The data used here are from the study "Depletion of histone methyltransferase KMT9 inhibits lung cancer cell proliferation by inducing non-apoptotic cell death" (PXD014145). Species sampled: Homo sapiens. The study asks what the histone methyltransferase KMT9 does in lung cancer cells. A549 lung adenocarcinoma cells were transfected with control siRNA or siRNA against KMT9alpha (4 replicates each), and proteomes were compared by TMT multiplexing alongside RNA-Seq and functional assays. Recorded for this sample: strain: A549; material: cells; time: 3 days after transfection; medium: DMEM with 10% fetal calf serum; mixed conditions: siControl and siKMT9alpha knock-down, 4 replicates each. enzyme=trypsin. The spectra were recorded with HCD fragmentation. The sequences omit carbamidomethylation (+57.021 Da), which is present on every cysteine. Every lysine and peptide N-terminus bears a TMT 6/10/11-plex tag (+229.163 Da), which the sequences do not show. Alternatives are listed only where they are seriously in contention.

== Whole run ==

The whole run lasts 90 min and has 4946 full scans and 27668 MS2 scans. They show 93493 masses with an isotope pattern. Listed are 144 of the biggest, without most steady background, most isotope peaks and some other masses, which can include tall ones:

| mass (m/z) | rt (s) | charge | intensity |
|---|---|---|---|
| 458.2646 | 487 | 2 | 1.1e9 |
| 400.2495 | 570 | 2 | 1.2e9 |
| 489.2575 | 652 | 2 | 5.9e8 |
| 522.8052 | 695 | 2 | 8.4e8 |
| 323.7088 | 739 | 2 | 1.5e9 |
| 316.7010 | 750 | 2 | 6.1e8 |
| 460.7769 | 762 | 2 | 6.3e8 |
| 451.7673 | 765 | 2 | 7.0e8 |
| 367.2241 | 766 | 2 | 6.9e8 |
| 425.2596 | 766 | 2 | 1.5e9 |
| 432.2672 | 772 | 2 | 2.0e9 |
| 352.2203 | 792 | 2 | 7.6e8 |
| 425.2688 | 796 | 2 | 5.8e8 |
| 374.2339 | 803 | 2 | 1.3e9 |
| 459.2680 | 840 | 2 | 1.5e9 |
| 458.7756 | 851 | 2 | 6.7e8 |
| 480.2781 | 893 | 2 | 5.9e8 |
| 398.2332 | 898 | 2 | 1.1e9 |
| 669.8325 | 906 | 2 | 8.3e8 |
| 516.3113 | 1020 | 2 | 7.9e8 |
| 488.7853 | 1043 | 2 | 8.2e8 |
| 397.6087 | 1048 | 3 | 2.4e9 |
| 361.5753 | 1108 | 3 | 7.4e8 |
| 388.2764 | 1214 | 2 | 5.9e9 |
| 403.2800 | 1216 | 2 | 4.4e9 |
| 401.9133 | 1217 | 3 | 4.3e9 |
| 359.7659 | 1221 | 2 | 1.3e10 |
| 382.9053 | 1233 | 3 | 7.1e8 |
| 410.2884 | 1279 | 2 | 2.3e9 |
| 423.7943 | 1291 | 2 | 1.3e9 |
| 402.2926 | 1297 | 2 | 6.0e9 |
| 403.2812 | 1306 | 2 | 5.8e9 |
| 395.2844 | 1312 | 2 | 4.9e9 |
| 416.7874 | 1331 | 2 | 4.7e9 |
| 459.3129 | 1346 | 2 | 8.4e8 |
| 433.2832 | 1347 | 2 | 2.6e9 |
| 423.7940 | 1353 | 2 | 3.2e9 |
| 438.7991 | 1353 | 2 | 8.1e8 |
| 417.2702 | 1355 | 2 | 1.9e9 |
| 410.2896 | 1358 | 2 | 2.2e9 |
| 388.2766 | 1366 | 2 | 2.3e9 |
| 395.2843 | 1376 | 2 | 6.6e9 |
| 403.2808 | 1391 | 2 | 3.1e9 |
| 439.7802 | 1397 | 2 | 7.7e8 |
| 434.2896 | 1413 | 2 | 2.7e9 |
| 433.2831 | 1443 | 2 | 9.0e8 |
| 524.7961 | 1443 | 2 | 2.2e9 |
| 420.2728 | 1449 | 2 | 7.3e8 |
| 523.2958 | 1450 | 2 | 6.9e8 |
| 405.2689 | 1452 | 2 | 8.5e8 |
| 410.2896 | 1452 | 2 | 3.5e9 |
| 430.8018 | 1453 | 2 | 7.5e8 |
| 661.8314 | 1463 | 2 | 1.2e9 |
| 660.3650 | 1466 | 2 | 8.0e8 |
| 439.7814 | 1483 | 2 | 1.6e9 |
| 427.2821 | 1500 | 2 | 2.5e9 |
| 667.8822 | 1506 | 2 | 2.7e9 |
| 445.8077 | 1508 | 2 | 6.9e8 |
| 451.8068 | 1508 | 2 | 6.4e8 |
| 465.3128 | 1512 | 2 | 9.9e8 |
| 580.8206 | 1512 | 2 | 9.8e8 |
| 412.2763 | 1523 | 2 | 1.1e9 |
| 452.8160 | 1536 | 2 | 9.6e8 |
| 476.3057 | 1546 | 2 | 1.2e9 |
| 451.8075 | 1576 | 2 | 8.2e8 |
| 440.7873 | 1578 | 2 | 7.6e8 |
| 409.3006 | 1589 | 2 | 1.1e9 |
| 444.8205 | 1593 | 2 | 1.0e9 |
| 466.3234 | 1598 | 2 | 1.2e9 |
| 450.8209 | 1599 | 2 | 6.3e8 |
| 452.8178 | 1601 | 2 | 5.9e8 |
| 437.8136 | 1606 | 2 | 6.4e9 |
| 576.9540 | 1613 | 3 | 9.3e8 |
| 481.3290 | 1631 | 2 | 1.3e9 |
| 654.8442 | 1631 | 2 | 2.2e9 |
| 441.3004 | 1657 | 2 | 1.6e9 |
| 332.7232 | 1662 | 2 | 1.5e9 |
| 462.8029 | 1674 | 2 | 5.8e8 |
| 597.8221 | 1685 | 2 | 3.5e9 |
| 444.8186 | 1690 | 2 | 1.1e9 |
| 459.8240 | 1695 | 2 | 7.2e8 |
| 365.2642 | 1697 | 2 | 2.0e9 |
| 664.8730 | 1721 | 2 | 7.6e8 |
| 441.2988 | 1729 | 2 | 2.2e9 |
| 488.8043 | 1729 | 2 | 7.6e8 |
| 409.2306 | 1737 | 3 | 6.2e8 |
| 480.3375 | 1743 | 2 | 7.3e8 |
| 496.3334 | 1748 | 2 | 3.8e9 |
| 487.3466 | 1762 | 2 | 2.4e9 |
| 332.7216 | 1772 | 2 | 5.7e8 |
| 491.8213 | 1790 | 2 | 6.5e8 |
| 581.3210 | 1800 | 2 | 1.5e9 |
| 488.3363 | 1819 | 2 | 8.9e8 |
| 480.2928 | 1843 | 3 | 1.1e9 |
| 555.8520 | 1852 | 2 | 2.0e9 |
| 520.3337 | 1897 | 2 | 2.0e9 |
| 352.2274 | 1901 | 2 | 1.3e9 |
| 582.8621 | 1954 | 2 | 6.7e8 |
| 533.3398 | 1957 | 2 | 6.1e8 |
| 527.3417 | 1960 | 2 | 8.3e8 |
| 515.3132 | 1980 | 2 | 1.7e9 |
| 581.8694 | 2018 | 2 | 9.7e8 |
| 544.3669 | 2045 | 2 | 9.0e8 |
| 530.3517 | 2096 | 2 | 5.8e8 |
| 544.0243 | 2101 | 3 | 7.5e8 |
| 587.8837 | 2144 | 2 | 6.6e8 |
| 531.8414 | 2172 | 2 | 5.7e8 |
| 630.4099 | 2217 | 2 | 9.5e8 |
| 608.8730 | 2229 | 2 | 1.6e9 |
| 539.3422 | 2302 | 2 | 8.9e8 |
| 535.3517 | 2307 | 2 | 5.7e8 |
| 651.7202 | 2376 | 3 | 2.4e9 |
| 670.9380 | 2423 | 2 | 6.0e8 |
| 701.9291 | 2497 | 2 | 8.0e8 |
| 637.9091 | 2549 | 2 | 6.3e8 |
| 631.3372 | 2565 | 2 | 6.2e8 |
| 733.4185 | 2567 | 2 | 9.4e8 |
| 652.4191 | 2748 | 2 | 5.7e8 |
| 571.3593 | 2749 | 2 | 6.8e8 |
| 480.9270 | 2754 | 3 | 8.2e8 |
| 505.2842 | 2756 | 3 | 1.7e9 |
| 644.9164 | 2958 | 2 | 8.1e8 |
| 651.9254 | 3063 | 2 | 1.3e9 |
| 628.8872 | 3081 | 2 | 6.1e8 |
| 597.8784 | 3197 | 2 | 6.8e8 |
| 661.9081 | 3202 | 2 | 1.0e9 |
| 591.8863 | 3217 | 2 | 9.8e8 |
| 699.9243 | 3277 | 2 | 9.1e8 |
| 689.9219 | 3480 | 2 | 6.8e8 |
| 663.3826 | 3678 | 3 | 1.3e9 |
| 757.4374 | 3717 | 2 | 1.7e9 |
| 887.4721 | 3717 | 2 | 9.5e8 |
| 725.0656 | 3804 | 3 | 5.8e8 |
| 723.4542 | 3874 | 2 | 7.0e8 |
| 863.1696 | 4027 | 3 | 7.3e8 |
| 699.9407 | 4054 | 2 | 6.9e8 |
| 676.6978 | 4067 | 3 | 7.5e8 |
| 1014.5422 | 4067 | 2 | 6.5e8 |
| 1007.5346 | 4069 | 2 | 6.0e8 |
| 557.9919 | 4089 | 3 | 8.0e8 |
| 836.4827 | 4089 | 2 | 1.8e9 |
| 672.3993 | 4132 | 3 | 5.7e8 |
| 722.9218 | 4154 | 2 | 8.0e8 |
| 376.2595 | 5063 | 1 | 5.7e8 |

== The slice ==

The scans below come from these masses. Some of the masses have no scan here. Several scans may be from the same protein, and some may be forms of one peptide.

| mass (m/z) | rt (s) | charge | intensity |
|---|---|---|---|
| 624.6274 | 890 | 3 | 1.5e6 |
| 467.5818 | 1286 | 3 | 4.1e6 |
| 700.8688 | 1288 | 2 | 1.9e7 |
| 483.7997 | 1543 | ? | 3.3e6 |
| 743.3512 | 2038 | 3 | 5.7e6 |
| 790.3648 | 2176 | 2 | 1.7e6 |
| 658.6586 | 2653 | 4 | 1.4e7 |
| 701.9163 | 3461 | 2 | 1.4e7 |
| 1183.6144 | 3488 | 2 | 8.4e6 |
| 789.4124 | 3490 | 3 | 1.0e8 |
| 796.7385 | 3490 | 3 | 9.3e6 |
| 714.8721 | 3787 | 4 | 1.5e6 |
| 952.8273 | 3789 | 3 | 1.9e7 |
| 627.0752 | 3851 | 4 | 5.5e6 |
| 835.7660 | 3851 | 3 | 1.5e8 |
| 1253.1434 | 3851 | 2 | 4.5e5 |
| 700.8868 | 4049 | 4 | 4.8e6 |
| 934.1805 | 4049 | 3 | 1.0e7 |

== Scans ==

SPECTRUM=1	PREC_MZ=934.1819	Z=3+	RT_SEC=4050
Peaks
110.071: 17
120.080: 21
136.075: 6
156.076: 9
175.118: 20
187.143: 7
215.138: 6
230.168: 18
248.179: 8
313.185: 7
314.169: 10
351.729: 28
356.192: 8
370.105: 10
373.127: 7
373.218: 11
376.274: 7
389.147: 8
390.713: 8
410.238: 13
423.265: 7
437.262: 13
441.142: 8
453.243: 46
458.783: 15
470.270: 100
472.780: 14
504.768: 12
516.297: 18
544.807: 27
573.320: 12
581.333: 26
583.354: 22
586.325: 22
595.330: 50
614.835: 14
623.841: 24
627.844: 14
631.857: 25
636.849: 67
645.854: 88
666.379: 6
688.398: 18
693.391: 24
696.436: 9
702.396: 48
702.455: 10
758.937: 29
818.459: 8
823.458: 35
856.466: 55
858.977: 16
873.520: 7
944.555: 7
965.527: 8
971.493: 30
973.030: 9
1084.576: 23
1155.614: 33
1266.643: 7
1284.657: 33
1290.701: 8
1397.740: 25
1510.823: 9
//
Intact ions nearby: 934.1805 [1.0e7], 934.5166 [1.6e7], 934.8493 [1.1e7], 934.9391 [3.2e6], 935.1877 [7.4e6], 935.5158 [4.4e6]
Peak annotations:
  175.118 y1+
  373.218 y3+
  470.270 y4+
  583.354 y5+
  696.436 y6+
  856.466 y7+
  971.493 y8+
  1084.576 y9+
  1155.614 y10+
  1284.657 y11+
  1397.740 y12+
  1510.823 y13+
  702.455 b2+
  351.729 b2++
  873.520 b4+
  437.262 b4++
  944.555 b5+
  472.780 b5++
  516.297 b6++
  544.807 b7++
  595.330 b8++
  1290.701 b9+
  645.854 b9++
  702.396 b10++
  758.937 b11++
  823.458 b12++
  858.977 b13++
  973.030 b15++
  356.192 y3-NH3+
  453.243 y4-NH3+
  1266.643 y11-H2O+
  586.325 b8-H2O++
  636.849 b9-H2O++
  693.391 b10-H2O++
  187.143 int. TL-CO
  215.138 int. TL
  314.169 int. LEA
  389.147 int. LDC
  230.168 tag ion
Interpretation: KDGNASGTTLLEALDCILPPTR
Match probability: 0.99
Protein: Elongation factor 1-alpha 1 (EEF1A1, P68104) (or a close relative)

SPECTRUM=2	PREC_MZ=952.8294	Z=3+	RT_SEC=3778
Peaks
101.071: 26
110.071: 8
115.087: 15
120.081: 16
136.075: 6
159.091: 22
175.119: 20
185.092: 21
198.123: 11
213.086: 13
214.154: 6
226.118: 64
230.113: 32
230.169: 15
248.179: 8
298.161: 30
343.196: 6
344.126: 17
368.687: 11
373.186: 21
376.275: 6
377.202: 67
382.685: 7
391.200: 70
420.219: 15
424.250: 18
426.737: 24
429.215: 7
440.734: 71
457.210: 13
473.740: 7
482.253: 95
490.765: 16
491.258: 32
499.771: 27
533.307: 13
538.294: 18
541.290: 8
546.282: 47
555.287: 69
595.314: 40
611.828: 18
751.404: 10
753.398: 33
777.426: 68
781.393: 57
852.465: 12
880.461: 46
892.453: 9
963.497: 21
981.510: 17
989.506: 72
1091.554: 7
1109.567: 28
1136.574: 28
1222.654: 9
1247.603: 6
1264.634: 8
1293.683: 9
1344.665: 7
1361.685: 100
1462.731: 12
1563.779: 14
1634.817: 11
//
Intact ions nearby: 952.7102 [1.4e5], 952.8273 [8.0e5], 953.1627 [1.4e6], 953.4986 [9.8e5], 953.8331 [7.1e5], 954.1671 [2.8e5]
Peak annotations:
  175.119 y1+
  420.219 y4+
  533.307 y5+
  777.426 y7+
  892.453 y8+
  989.506 y9+
  1136.574 y10+
  1264.634 y11+
  1361.685 y12+
  1462.731 y13+
  1563.779 y14+
  1634.817 y15+
  424.250 b2+
  538.294 b3+
  595.314 b4+
  298.161 b4++
  781.393 b5+
  391.200 b5++
  880.461 b6+
  440.734 b6++
  981.510 b7+
  491.258 b7++
  1109.567 b8+
  555.287 b8++
  1222.654 b9+
  611.828 b9++
  1293.683 b10+
  1247.603 y11-NH3+
  1344.665 y12-NH3+
  382.685 b5-NH3++
  963.497 b7-H2O+
  482.253 b7-H2O++
  1091.554 b8-H2O+
  546.282 b8-H2O++
  753.398 a5+
  852.465 a6+
  185.092 int. PD-CO
  198.123 int. PQ-CO
  213.086 int. PD
  226.118 int. PQ
  230.113 int. TQ
  343.196 int. TQI
  344.126 int. PDM
  373.186 int. PQF
  457.210 int. PDMI
  101.071 imm Q
  110.071 imm H
  120.081 imm F
  159.091 imm W
  230.169 tag ion
Interpretation: GHNGWVTQIATTPQFPDMILSASR
Match probability: 0.99
Protein: Small ribosomal subunit protein RACK1 (RACK1, P63244)

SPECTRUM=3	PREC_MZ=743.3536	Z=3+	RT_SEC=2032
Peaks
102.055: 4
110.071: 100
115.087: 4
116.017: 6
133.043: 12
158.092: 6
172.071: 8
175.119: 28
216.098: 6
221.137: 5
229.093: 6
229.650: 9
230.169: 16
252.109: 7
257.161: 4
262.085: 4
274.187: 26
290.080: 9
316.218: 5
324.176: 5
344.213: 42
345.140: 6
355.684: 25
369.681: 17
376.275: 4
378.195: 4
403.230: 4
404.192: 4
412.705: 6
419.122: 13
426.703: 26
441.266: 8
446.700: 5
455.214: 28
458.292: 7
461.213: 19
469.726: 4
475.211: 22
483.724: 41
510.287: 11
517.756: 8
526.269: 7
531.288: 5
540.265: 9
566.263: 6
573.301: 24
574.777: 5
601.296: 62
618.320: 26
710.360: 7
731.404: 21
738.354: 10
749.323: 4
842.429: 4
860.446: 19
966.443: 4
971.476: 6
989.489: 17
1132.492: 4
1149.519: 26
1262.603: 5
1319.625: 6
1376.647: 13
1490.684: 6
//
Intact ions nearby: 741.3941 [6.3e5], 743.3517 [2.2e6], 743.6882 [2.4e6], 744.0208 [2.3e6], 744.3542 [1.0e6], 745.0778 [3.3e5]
Peak annotations:
  175.119 y1+
  274.187 y2+
  403.230 y3+
  531.288 y4+
  618.320 y5+
  731.404 y6+
  860.446 y7+
  989.489 y8+
  1149.519 y9+
  1262.603 y10+
  1319.625 y11+
  1376.647 y12+
  1490.684 y13+
  344.213 b1+
  441.266 b2+
  601.296 b3+
  738.354 b4+
  369.681 b4++
  426.703 b5++
  455.214 b6++
  966.443 b7+
  483.724 b7++
  540.265 b8++
  749.323 b11++
  158.092 y1-NH3+
  257.161 y2-NH3+
  842.429 y7-H2O+
  971.476 y8-H2O+
  1132.492 y9-NH3+
  566.263 y9-H2O++
  446.700 b6-NH3++
  475.211 b7-NH3++
  316.218 a1+
  573.301 a3+
  710.360 a4+
  172.071 int. NG
  216.098 int. SQ
  229.093 int. NGG
  252.109 int. HN
  262.085 int. CE-CO
  290.080 int. CE
  345.140 int. SQE
  419.122 int. CEE
  102.055 imm E
  110.071 imm H
  133.043 imm C(cam)
  230.169 tag ion
Interpretation: NPCHNGGLCEEISQEVR
Match probability: 0.99
Protein: Lactadherin (MFGE8, Q08431)

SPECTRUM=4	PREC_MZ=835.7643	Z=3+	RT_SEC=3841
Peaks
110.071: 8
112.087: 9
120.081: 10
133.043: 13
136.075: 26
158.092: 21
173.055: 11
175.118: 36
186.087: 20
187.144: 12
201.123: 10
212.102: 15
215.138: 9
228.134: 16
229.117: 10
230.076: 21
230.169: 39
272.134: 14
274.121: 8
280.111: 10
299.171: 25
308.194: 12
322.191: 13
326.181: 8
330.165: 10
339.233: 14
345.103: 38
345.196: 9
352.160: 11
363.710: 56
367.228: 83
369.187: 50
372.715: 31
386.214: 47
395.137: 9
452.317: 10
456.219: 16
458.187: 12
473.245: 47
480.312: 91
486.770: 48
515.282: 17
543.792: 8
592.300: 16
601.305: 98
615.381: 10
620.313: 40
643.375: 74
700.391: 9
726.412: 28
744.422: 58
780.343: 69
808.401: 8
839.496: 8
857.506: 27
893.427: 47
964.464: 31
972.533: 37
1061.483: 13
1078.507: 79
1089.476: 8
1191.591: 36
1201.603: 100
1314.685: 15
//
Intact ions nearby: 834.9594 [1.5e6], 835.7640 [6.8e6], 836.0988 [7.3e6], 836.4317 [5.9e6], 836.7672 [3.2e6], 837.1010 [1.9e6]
Peak annotations:
  175.118 y1+
  386.214 y3+
  473.245 y4+
  620.313 y5+
  780.343 y6+
  893.427 y7+
  964.464 y8+
  1078.507 y9+
  1191.591 y10+
  367.228 b1+
  480.312 b2+
  643.375 b3+
  322.191 b3++
  744.422 b4+
  372.715 b4++
  857.506 b5+
  972.533 b6+
  486.770 b6++
  515.282 b7++
  543.792 b8++
  1201.603 b9+
  601.305 b9++
  1314.685 b10+
  158.092 y1-NH3+
  272.134 y2-NH3+
  369.187 y3-NH3+
  456.219 y4-NH3+
  1061.483 y9-NH3+
  726.412 b4-H2O+
  363.710 b4-H2O++
  839.496 b5-H2O+
  592.300 b9-H2O++
  339.233 a1+
  452.317 a2+
  615.381 a3+
  173.055 int. DG
  186.087 int. NA
  187.144 int. TL-CO
  201.123 int. LD-CO
  212.102 int. PN
  215.138 int. TL
  228.134 int. IN
  229.117 int. LD
  230.076 int. DGG
  274.121 int. LC
  299.171 int. INA
  330.165 int. TLD
  345.103 int. DGGD
  395.137 int. CFS
  110.071 imm H
  112.087 imm R-NH3
  120.081 imm F
  133.043 imm C(cam)
  136.075 imm Y
  230.169 tag ion
Interpretation: HLYTLDGGDIINALCFSPNR
Match probability: 0.99
Protein: Small ribosomal subunit protein RACK1 (RACK1, P63244)

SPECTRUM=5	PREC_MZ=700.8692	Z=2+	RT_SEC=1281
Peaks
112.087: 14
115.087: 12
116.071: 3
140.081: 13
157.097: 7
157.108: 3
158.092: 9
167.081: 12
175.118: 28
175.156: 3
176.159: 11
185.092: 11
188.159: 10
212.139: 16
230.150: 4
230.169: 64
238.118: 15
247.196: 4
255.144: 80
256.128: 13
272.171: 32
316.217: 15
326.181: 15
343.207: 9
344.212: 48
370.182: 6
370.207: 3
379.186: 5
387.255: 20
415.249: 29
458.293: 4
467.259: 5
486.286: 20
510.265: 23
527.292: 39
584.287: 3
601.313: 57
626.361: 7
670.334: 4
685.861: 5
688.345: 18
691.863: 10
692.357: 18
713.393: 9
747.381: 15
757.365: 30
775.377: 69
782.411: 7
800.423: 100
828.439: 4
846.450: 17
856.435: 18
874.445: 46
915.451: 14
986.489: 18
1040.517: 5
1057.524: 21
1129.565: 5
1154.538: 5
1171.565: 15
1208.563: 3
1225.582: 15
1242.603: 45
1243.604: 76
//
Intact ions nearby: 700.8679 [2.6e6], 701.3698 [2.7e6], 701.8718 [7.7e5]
Peak annotations:
  175.118 y1+
  272.171 y2+
  343.207 y3+
  527.292 y5+
  626.361 y6+
  713.393 y7+
  800.423 y8+
  915.451 y9+
  986.489 y10+
  1057.524 y11+
  344.212 b1+
  415.249 b2+
  486.286 b3+
  601.313 b4+
  688.345 b5+
  775.377 b6+
  874.445 b7+
  1129.565 b10+
  157.108 y1-H2O+
  158.092 y1-NH3+
  255.144 y2-NH3+
  326.181 y3-NH3+
  510.265 y5-NH3+
  782.411 y8-H2O+
  584.287 b4-NH3+
  670.334 b5-H2O+
  757.365 b6-H2O+
  856.435 b7-H2O+
  1040.517 b9-H2O+
  316.217 a1+
  387.255 a2+
  458.293 a3+
  747.381 a6+
  846.450 a7+
  691.863 prec-H2O++
  692.357 prec-NH3++
  157.097 int. PS-CO
  167.081 int. PS-H2O
  185.092 int. PS
  238.118 int. PSA-H2O
  256.128 int. PSA
  112.087 imm R-NH3
  230.169 tag ion
Interpretation: NAADSSVPSAPR
Match probability: 0.99
Protein: Kunitz-type protease inhibitor 2 (SPINT2, O43291)

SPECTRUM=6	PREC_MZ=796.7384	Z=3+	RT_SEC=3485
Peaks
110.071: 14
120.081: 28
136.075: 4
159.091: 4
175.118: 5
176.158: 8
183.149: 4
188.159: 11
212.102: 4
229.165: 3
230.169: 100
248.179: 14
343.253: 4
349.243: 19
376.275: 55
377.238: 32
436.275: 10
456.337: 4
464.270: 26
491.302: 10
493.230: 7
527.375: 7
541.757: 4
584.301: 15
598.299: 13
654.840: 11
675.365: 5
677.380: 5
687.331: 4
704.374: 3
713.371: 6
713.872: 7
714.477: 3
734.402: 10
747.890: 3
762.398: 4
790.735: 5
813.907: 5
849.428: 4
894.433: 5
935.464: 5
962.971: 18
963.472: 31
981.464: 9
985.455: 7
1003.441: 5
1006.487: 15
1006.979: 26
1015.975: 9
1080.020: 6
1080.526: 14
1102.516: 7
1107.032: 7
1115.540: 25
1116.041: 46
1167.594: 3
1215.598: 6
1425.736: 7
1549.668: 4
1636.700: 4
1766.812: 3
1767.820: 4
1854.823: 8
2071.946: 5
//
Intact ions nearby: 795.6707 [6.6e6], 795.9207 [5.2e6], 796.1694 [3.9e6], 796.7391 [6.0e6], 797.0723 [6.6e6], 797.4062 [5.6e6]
Peak annotations: no assignments
Interpretation: none found

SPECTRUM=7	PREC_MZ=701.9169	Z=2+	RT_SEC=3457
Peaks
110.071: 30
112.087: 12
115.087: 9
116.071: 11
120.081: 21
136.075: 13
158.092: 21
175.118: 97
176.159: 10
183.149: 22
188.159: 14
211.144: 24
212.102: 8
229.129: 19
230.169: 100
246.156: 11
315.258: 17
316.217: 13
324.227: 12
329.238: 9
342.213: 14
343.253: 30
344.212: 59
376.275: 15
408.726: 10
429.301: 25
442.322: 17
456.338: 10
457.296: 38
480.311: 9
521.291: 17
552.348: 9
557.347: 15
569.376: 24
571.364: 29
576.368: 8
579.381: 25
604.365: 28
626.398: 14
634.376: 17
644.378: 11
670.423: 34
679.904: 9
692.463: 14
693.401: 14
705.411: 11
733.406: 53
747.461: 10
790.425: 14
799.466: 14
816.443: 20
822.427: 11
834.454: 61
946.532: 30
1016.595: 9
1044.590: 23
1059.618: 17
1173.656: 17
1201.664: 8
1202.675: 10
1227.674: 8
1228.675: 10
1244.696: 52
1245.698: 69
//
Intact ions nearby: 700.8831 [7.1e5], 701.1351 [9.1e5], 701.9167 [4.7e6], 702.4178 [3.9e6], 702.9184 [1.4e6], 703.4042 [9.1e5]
Peak annotations:
  175.118 y1+
  246.156 y2+
  569.376 y5+
  670.423 y6+
  799.466 y7+
  946.532 y8+
  1059.618 y9+
  344.212 b1+
  457.296 b2+
  604.365 b3+
  733.406 b4+
  834.454 b5+
  1044.590 b7+
  158.092 y1-NH3+
  229.129 y2-NH3+
  342.213 y3-NH3+
  552.348 y5-NH3+
  816.443 b5-H2O+
  316.217 a1+
  429.301 a2+
  576.368 a3+
  705.411 a4+
  1016.595 a7+
  693.401 prec-NH3++
  183.149 int. PI-CO
  211.144 int. PI
  324.227 int. PIL
  112.087 imm R-NH3
  120.081 imm F
  230.169 tag ion
Interpretation: NLFETPILAR
Match probability: 0.99
Protein: Lactadherin (MFGE8, Q08431)

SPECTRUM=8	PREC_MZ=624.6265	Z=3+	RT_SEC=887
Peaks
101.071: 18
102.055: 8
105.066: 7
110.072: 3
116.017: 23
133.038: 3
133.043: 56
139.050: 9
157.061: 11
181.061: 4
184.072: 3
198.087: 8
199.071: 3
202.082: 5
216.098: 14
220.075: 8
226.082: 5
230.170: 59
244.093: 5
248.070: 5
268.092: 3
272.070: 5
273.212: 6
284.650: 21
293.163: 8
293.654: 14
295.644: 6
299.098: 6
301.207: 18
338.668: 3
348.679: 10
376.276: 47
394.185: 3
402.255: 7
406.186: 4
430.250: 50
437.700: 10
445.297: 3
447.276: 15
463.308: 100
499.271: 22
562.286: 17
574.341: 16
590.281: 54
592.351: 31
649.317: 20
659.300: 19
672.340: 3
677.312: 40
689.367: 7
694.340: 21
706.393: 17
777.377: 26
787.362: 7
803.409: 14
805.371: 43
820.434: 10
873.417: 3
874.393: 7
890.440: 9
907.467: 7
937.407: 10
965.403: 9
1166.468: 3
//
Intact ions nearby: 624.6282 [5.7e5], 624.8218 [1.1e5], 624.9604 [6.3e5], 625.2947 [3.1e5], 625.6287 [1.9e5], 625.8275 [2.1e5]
Peak annotations:
  376.276 y1+
  463.308 y2+
  592.351 y3+
  706.393 y4+
  820.434 y5+
  907.467 y6+
  301.207 b1+
  430.250 b2+
  590.281 b3+
  677.312 b4+
  805.371 b5+
  965.403 b6+
  1166.468 b8+
  445.297 y2-H2O+
  574.341 y3-H2O+
  689.367 y4-NH3+
  803.409 y5-NH3+
  890.440 y6-NH3+
  659.300 b4-H2O+
  787.362 b5-H2O+
  273.212 a1+
  402.255 a2+
  562.286 a3+
  649.317 a4+
  777.377 a5+
  937.407 a6+
  184.072 int. SN-H2O
  198.087 int. SQ-H2O
  202.082 int. SN
  216.098 int. SQ
  220.075 int. CS-CO
  226.082 int. NE-H2O
  244.093 int. NE
  248.070 int. CS
  101.071 imm Q
  102.055 imm E
  133.043 imm C(cam)
  230.170 tag ion
Interpretation: AECSQCSNNESK
Match probability: 0.99
Protein: MORC family CW-type zinc finger protein 3 (MORC3, Q14149)

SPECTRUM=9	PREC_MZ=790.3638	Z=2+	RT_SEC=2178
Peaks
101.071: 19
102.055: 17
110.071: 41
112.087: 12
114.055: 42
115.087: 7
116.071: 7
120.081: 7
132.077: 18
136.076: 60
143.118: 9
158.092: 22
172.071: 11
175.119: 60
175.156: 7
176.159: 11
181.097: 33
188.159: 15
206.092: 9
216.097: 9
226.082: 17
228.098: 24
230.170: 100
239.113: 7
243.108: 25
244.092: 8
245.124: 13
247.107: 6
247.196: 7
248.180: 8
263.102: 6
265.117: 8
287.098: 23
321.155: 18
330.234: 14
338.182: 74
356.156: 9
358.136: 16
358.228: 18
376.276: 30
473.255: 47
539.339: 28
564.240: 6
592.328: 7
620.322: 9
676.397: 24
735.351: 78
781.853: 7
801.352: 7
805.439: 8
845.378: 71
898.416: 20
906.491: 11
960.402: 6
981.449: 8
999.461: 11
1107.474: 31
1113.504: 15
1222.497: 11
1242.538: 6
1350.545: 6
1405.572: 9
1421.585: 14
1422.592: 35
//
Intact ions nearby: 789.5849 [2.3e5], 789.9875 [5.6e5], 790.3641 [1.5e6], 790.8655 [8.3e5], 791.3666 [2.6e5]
Peak annotations:
  175.119 y1+
  338.182 y2+
  845.378 y6+
  960.402 y7+
  1107.474 y8+
  1222.497 y9+
  358.228 b1+
  473.255 b2+
  620.322 b3+
  735.351 b4+
  898.416 b5+
  999.461 b6+
  1113.504 b7+
  1242.538 b8+
  158.092 y1-NH3+
  321.155 y2-NH3+
  564.240 y4-NH3+
  981.449 b6-H2O+
  330.234 a1+
  592.328 a3+
  781.853 prec-NH3++
  216.097 int. TN
  226.082 int. NE-H2O
  244.092 int. NE
  247.107 int. YT-H2O
  263.102 int. DF
  265.117 int. YT
  101.071 imm Q
  102.055 imm E
  112.087 imm R-NH3
  120.081 imm F
  136.076 imm Y
  230.170 tag ion
Interpretation: QDFDYTNEYR
Match probability: 0.99
Protein: MORC family CW-type zinc finger protein 3 (MORC3, Q14149)

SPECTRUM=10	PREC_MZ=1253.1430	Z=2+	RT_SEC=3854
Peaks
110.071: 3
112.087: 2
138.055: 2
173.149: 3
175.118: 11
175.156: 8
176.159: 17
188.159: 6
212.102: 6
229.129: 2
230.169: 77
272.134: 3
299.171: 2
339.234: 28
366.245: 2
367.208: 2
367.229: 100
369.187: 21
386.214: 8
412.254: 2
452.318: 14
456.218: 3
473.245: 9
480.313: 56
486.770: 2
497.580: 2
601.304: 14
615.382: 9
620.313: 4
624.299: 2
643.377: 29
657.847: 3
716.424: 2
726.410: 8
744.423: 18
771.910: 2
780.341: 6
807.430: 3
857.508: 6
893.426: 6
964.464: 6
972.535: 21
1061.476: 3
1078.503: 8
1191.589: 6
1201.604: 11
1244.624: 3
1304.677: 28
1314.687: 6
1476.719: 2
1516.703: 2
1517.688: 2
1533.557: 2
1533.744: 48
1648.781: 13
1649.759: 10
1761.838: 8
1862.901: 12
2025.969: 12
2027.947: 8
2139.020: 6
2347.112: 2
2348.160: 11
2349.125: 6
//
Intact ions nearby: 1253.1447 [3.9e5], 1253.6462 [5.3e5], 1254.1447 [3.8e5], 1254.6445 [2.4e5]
Same neutral mass as scan 4, at another charge and at about the same time. Shared peaks include scan 4's y3+, y4+, y5+, y6+, y7+, y8+, y9+ and y10+.
Peak annotations:
  175.118 y1+
  386.214 y3+
  473.245 y4+
  620.313 y5+
  780.341 y6+
  893.426 y7+
  964.464 y8+
  1078.503 y9+
  1191.589 y10+
  1304.677 y11+
  1476.719 y13+
  1533.744 y14+
  1648.781 y15+
  1761.838 y16+
  1862.901 y17+
  2025.969 y18+
  367.229 b1+
  480.313 b2+
  643.377 b3+
  744.423 b4+
  857.508 b5+
  972.535 b6+
  1201.604 b9+
  1314.687 b10+
  657.847 b10++
  272.134 y2-NH3+
  369.187 y3-NH3+
  456.218 y4-NH3+
  1061.476 y9-NH3+
  1516.703 y14-NH3+
  726.410 b4-H2O+
  339.234 a1+
  452.318 a2+
  615.382 a3+
  716.424 a4+
  1244.624 prec-NH3++
  212.102 int. PN
  299.171 int. INA
  412.254 int. IINA
  110.071 imm H
  112.087 imm R-NH3
  230.169 tag ion
Interpretation: HLYTLDGGDIINALCFSPNR
Match probability: 0.99
Protein: Small ribosomal subunit protein RACK1 (RACK1, P63244)

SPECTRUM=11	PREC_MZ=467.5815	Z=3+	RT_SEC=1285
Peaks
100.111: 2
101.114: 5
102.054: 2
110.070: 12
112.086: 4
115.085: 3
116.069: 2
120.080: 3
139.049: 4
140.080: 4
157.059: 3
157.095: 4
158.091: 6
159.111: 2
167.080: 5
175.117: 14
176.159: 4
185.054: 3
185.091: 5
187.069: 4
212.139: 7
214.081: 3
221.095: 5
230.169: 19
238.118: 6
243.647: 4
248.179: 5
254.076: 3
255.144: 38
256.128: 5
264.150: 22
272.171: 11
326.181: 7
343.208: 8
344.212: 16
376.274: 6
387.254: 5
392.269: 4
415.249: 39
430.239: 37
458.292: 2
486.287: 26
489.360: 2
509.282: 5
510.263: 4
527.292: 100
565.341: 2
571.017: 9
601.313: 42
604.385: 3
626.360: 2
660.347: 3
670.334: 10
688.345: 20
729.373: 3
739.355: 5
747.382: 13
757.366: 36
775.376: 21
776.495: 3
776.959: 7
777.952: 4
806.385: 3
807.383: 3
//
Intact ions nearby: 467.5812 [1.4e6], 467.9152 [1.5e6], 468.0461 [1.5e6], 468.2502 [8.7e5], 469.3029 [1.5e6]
Same neutral mass as scan 5, at another charge and at about the same time. The peaks in common include scan 5's b4+, b5+, b6+, y1+, y2+, y3+, y5+ and y6+.
Peak annotations:
  175.117 y1+
  272.171 y2+
  343.208 y3+
  430.239 y4+
  527.292 y5+
  264.150 y5++
  626.360 y6+
  344.212 b1+
  415.249 b2+
  486.287 b3+
  601.313 b4+
  688.345 b5+
  775.376 b6+
  158.091 y1-NH3+
  255.144 y2-NH3+
  326.181 y3-NH3+
  509.282 y5-H2O+
  510.263 y5-NH3+
  670.334 b5-H2O+
  757.366 b6-H2O+
  387.254 a2+
  458.292 a3+
  660.347 a5+
  747.382 a6+
  157.095 int. PS-CO
  167.080 int. PS-H2O
  185.091 int. PS
  187.069 int. AD
  238.118 int. PSA-H2O
  256.128 int. PSA
  112.086 imm R-NH3
  230.169 tag ion
Interpretation: NAADSSVPSAPR
Match probability: 0.99
Protein: Kunitz-type protease inhibitor 2 (SPINT2, O43291)

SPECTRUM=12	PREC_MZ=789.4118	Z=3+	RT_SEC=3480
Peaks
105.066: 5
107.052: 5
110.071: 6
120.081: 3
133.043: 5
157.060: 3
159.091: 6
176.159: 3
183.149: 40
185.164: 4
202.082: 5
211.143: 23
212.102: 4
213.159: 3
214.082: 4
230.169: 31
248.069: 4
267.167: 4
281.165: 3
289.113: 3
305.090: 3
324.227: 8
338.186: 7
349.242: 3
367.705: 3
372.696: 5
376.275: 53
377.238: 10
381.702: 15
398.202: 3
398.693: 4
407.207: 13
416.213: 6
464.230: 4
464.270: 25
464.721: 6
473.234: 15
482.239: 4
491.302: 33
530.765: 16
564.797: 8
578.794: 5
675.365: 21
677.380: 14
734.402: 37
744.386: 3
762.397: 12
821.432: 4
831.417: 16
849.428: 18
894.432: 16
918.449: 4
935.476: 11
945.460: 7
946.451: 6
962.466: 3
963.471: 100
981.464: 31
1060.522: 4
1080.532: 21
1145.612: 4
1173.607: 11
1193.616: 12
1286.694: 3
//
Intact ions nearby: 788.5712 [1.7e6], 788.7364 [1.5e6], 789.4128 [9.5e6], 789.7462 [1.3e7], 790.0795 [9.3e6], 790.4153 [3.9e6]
Peak annotations:
  376.275 y1+
  491.302 y2+
  677.380 y3+
  734.402 y4+
  367.705 y4++
  894.432 y5+
  981.464 y6+
  1080.532 y7+
  1193.616 y8+
  377.238 b1+
  464.270 b2+
  675.365 b4+
  762.397 b5+
  849.428 b6+
  963.471 b7+
  1060.522 b8+
  1173.607 b9+
  1286.694 b10+
  744.386 b5-H2O+
  831.417 b6-H2O+
  945.460 b7-H2O+
  946.451 b7-NH3+
  349.242 a1+
  821.432 a6+
  935.476 a7+
  1145.612 a9+
  183.149 int. PI-CO
  185.164 int. IV-CO
  202.082 int. NS
  211.143 int. PI
  212.102 int. PN
  213.159 int. IV
  248.069 int. SC
  289.113 int. NSS
  305.090 int. SCG
  324.227 int. PII
  120.081 imm F
  133.043 imm C(cam)
  159.091 imm W
  230.169 tag ion
Interpretation: FSPNSSNPIIVSCGWDK
Match probability: 0.99
Protein: Small ribosomal subunit protein RACK1 (RACK1, P63244)

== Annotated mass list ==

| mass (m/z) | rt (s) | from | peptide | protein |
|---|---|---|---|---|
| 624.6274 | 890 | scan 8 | AECSQCSNNESK | MORC3 |
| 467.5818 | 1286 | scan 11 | NAADSSVPSAPR | SPINT2 |
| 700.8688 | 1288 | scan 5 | NAADSSVPSAPR | SPINT2 |
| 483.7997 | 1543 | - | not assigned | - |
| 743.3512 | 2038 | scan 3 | NPCHNGGLCEEISQEVR | MFGE8 |
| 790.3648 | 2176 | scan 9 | QDFDYTNEYR | MORC3 |
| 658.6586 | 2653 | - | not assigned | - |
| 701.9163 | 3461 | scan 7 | NLFETPILAR | MFGE8 |
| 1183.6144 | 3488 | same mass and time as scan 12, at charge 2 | FSPNSSNPIIVSCGWDK | RACK1 |
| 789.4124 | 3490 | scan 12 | FSPNSSNPIIVSCGWDK | RACK1 |
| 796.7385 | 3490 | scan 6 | not assigned | - |
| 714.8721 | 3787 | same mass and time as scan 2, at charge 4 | GHNGWVTQIATTPQFPDMILSASR | RACK1 |
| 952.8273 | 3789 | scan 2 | GHNGWVTQIATTPQFPDMILSASR | RACK1 |
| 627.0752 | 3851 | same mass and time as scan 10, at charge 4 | HLYTLDGGDIINALCFSPNR | RACK1 |
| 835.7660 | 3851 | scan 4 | HLYTLDGGDIINALCFSPNR | RACK1 |
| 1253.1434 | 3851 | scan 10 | HLYTLDGGDIINALCFSPNR | RACK1 |
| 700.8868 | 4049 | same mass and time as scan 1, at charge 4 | KDGNASGTTLLEALDCILPPTR | EEF1A1 (or a close relative) |
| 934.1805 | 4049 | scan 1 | KDGNASGTTLLEALDCILPPTR | EEF1A1 (or a close relative) |

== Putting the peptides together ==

- Scans 2, 4, 10 and 12: 3 peptides of Small ribosomal subunit protein RACK1 (RACK1, P63244). These scans cover residues 13-36, 156-172 and 226-245 of its 317 residues.
- Scans 3 and 7: 2 peptides of Lactadherin (MFGE8, Q08431). These scans cover residues 30-46 and 356-365 of its 387 residues.
- Scans 8 and 9: 2 peptides of MORC family CW-type zinc finger protein 3 (MORC3, Q14149). These scans cover residues 359-368 and 795-806 of its 939 residues.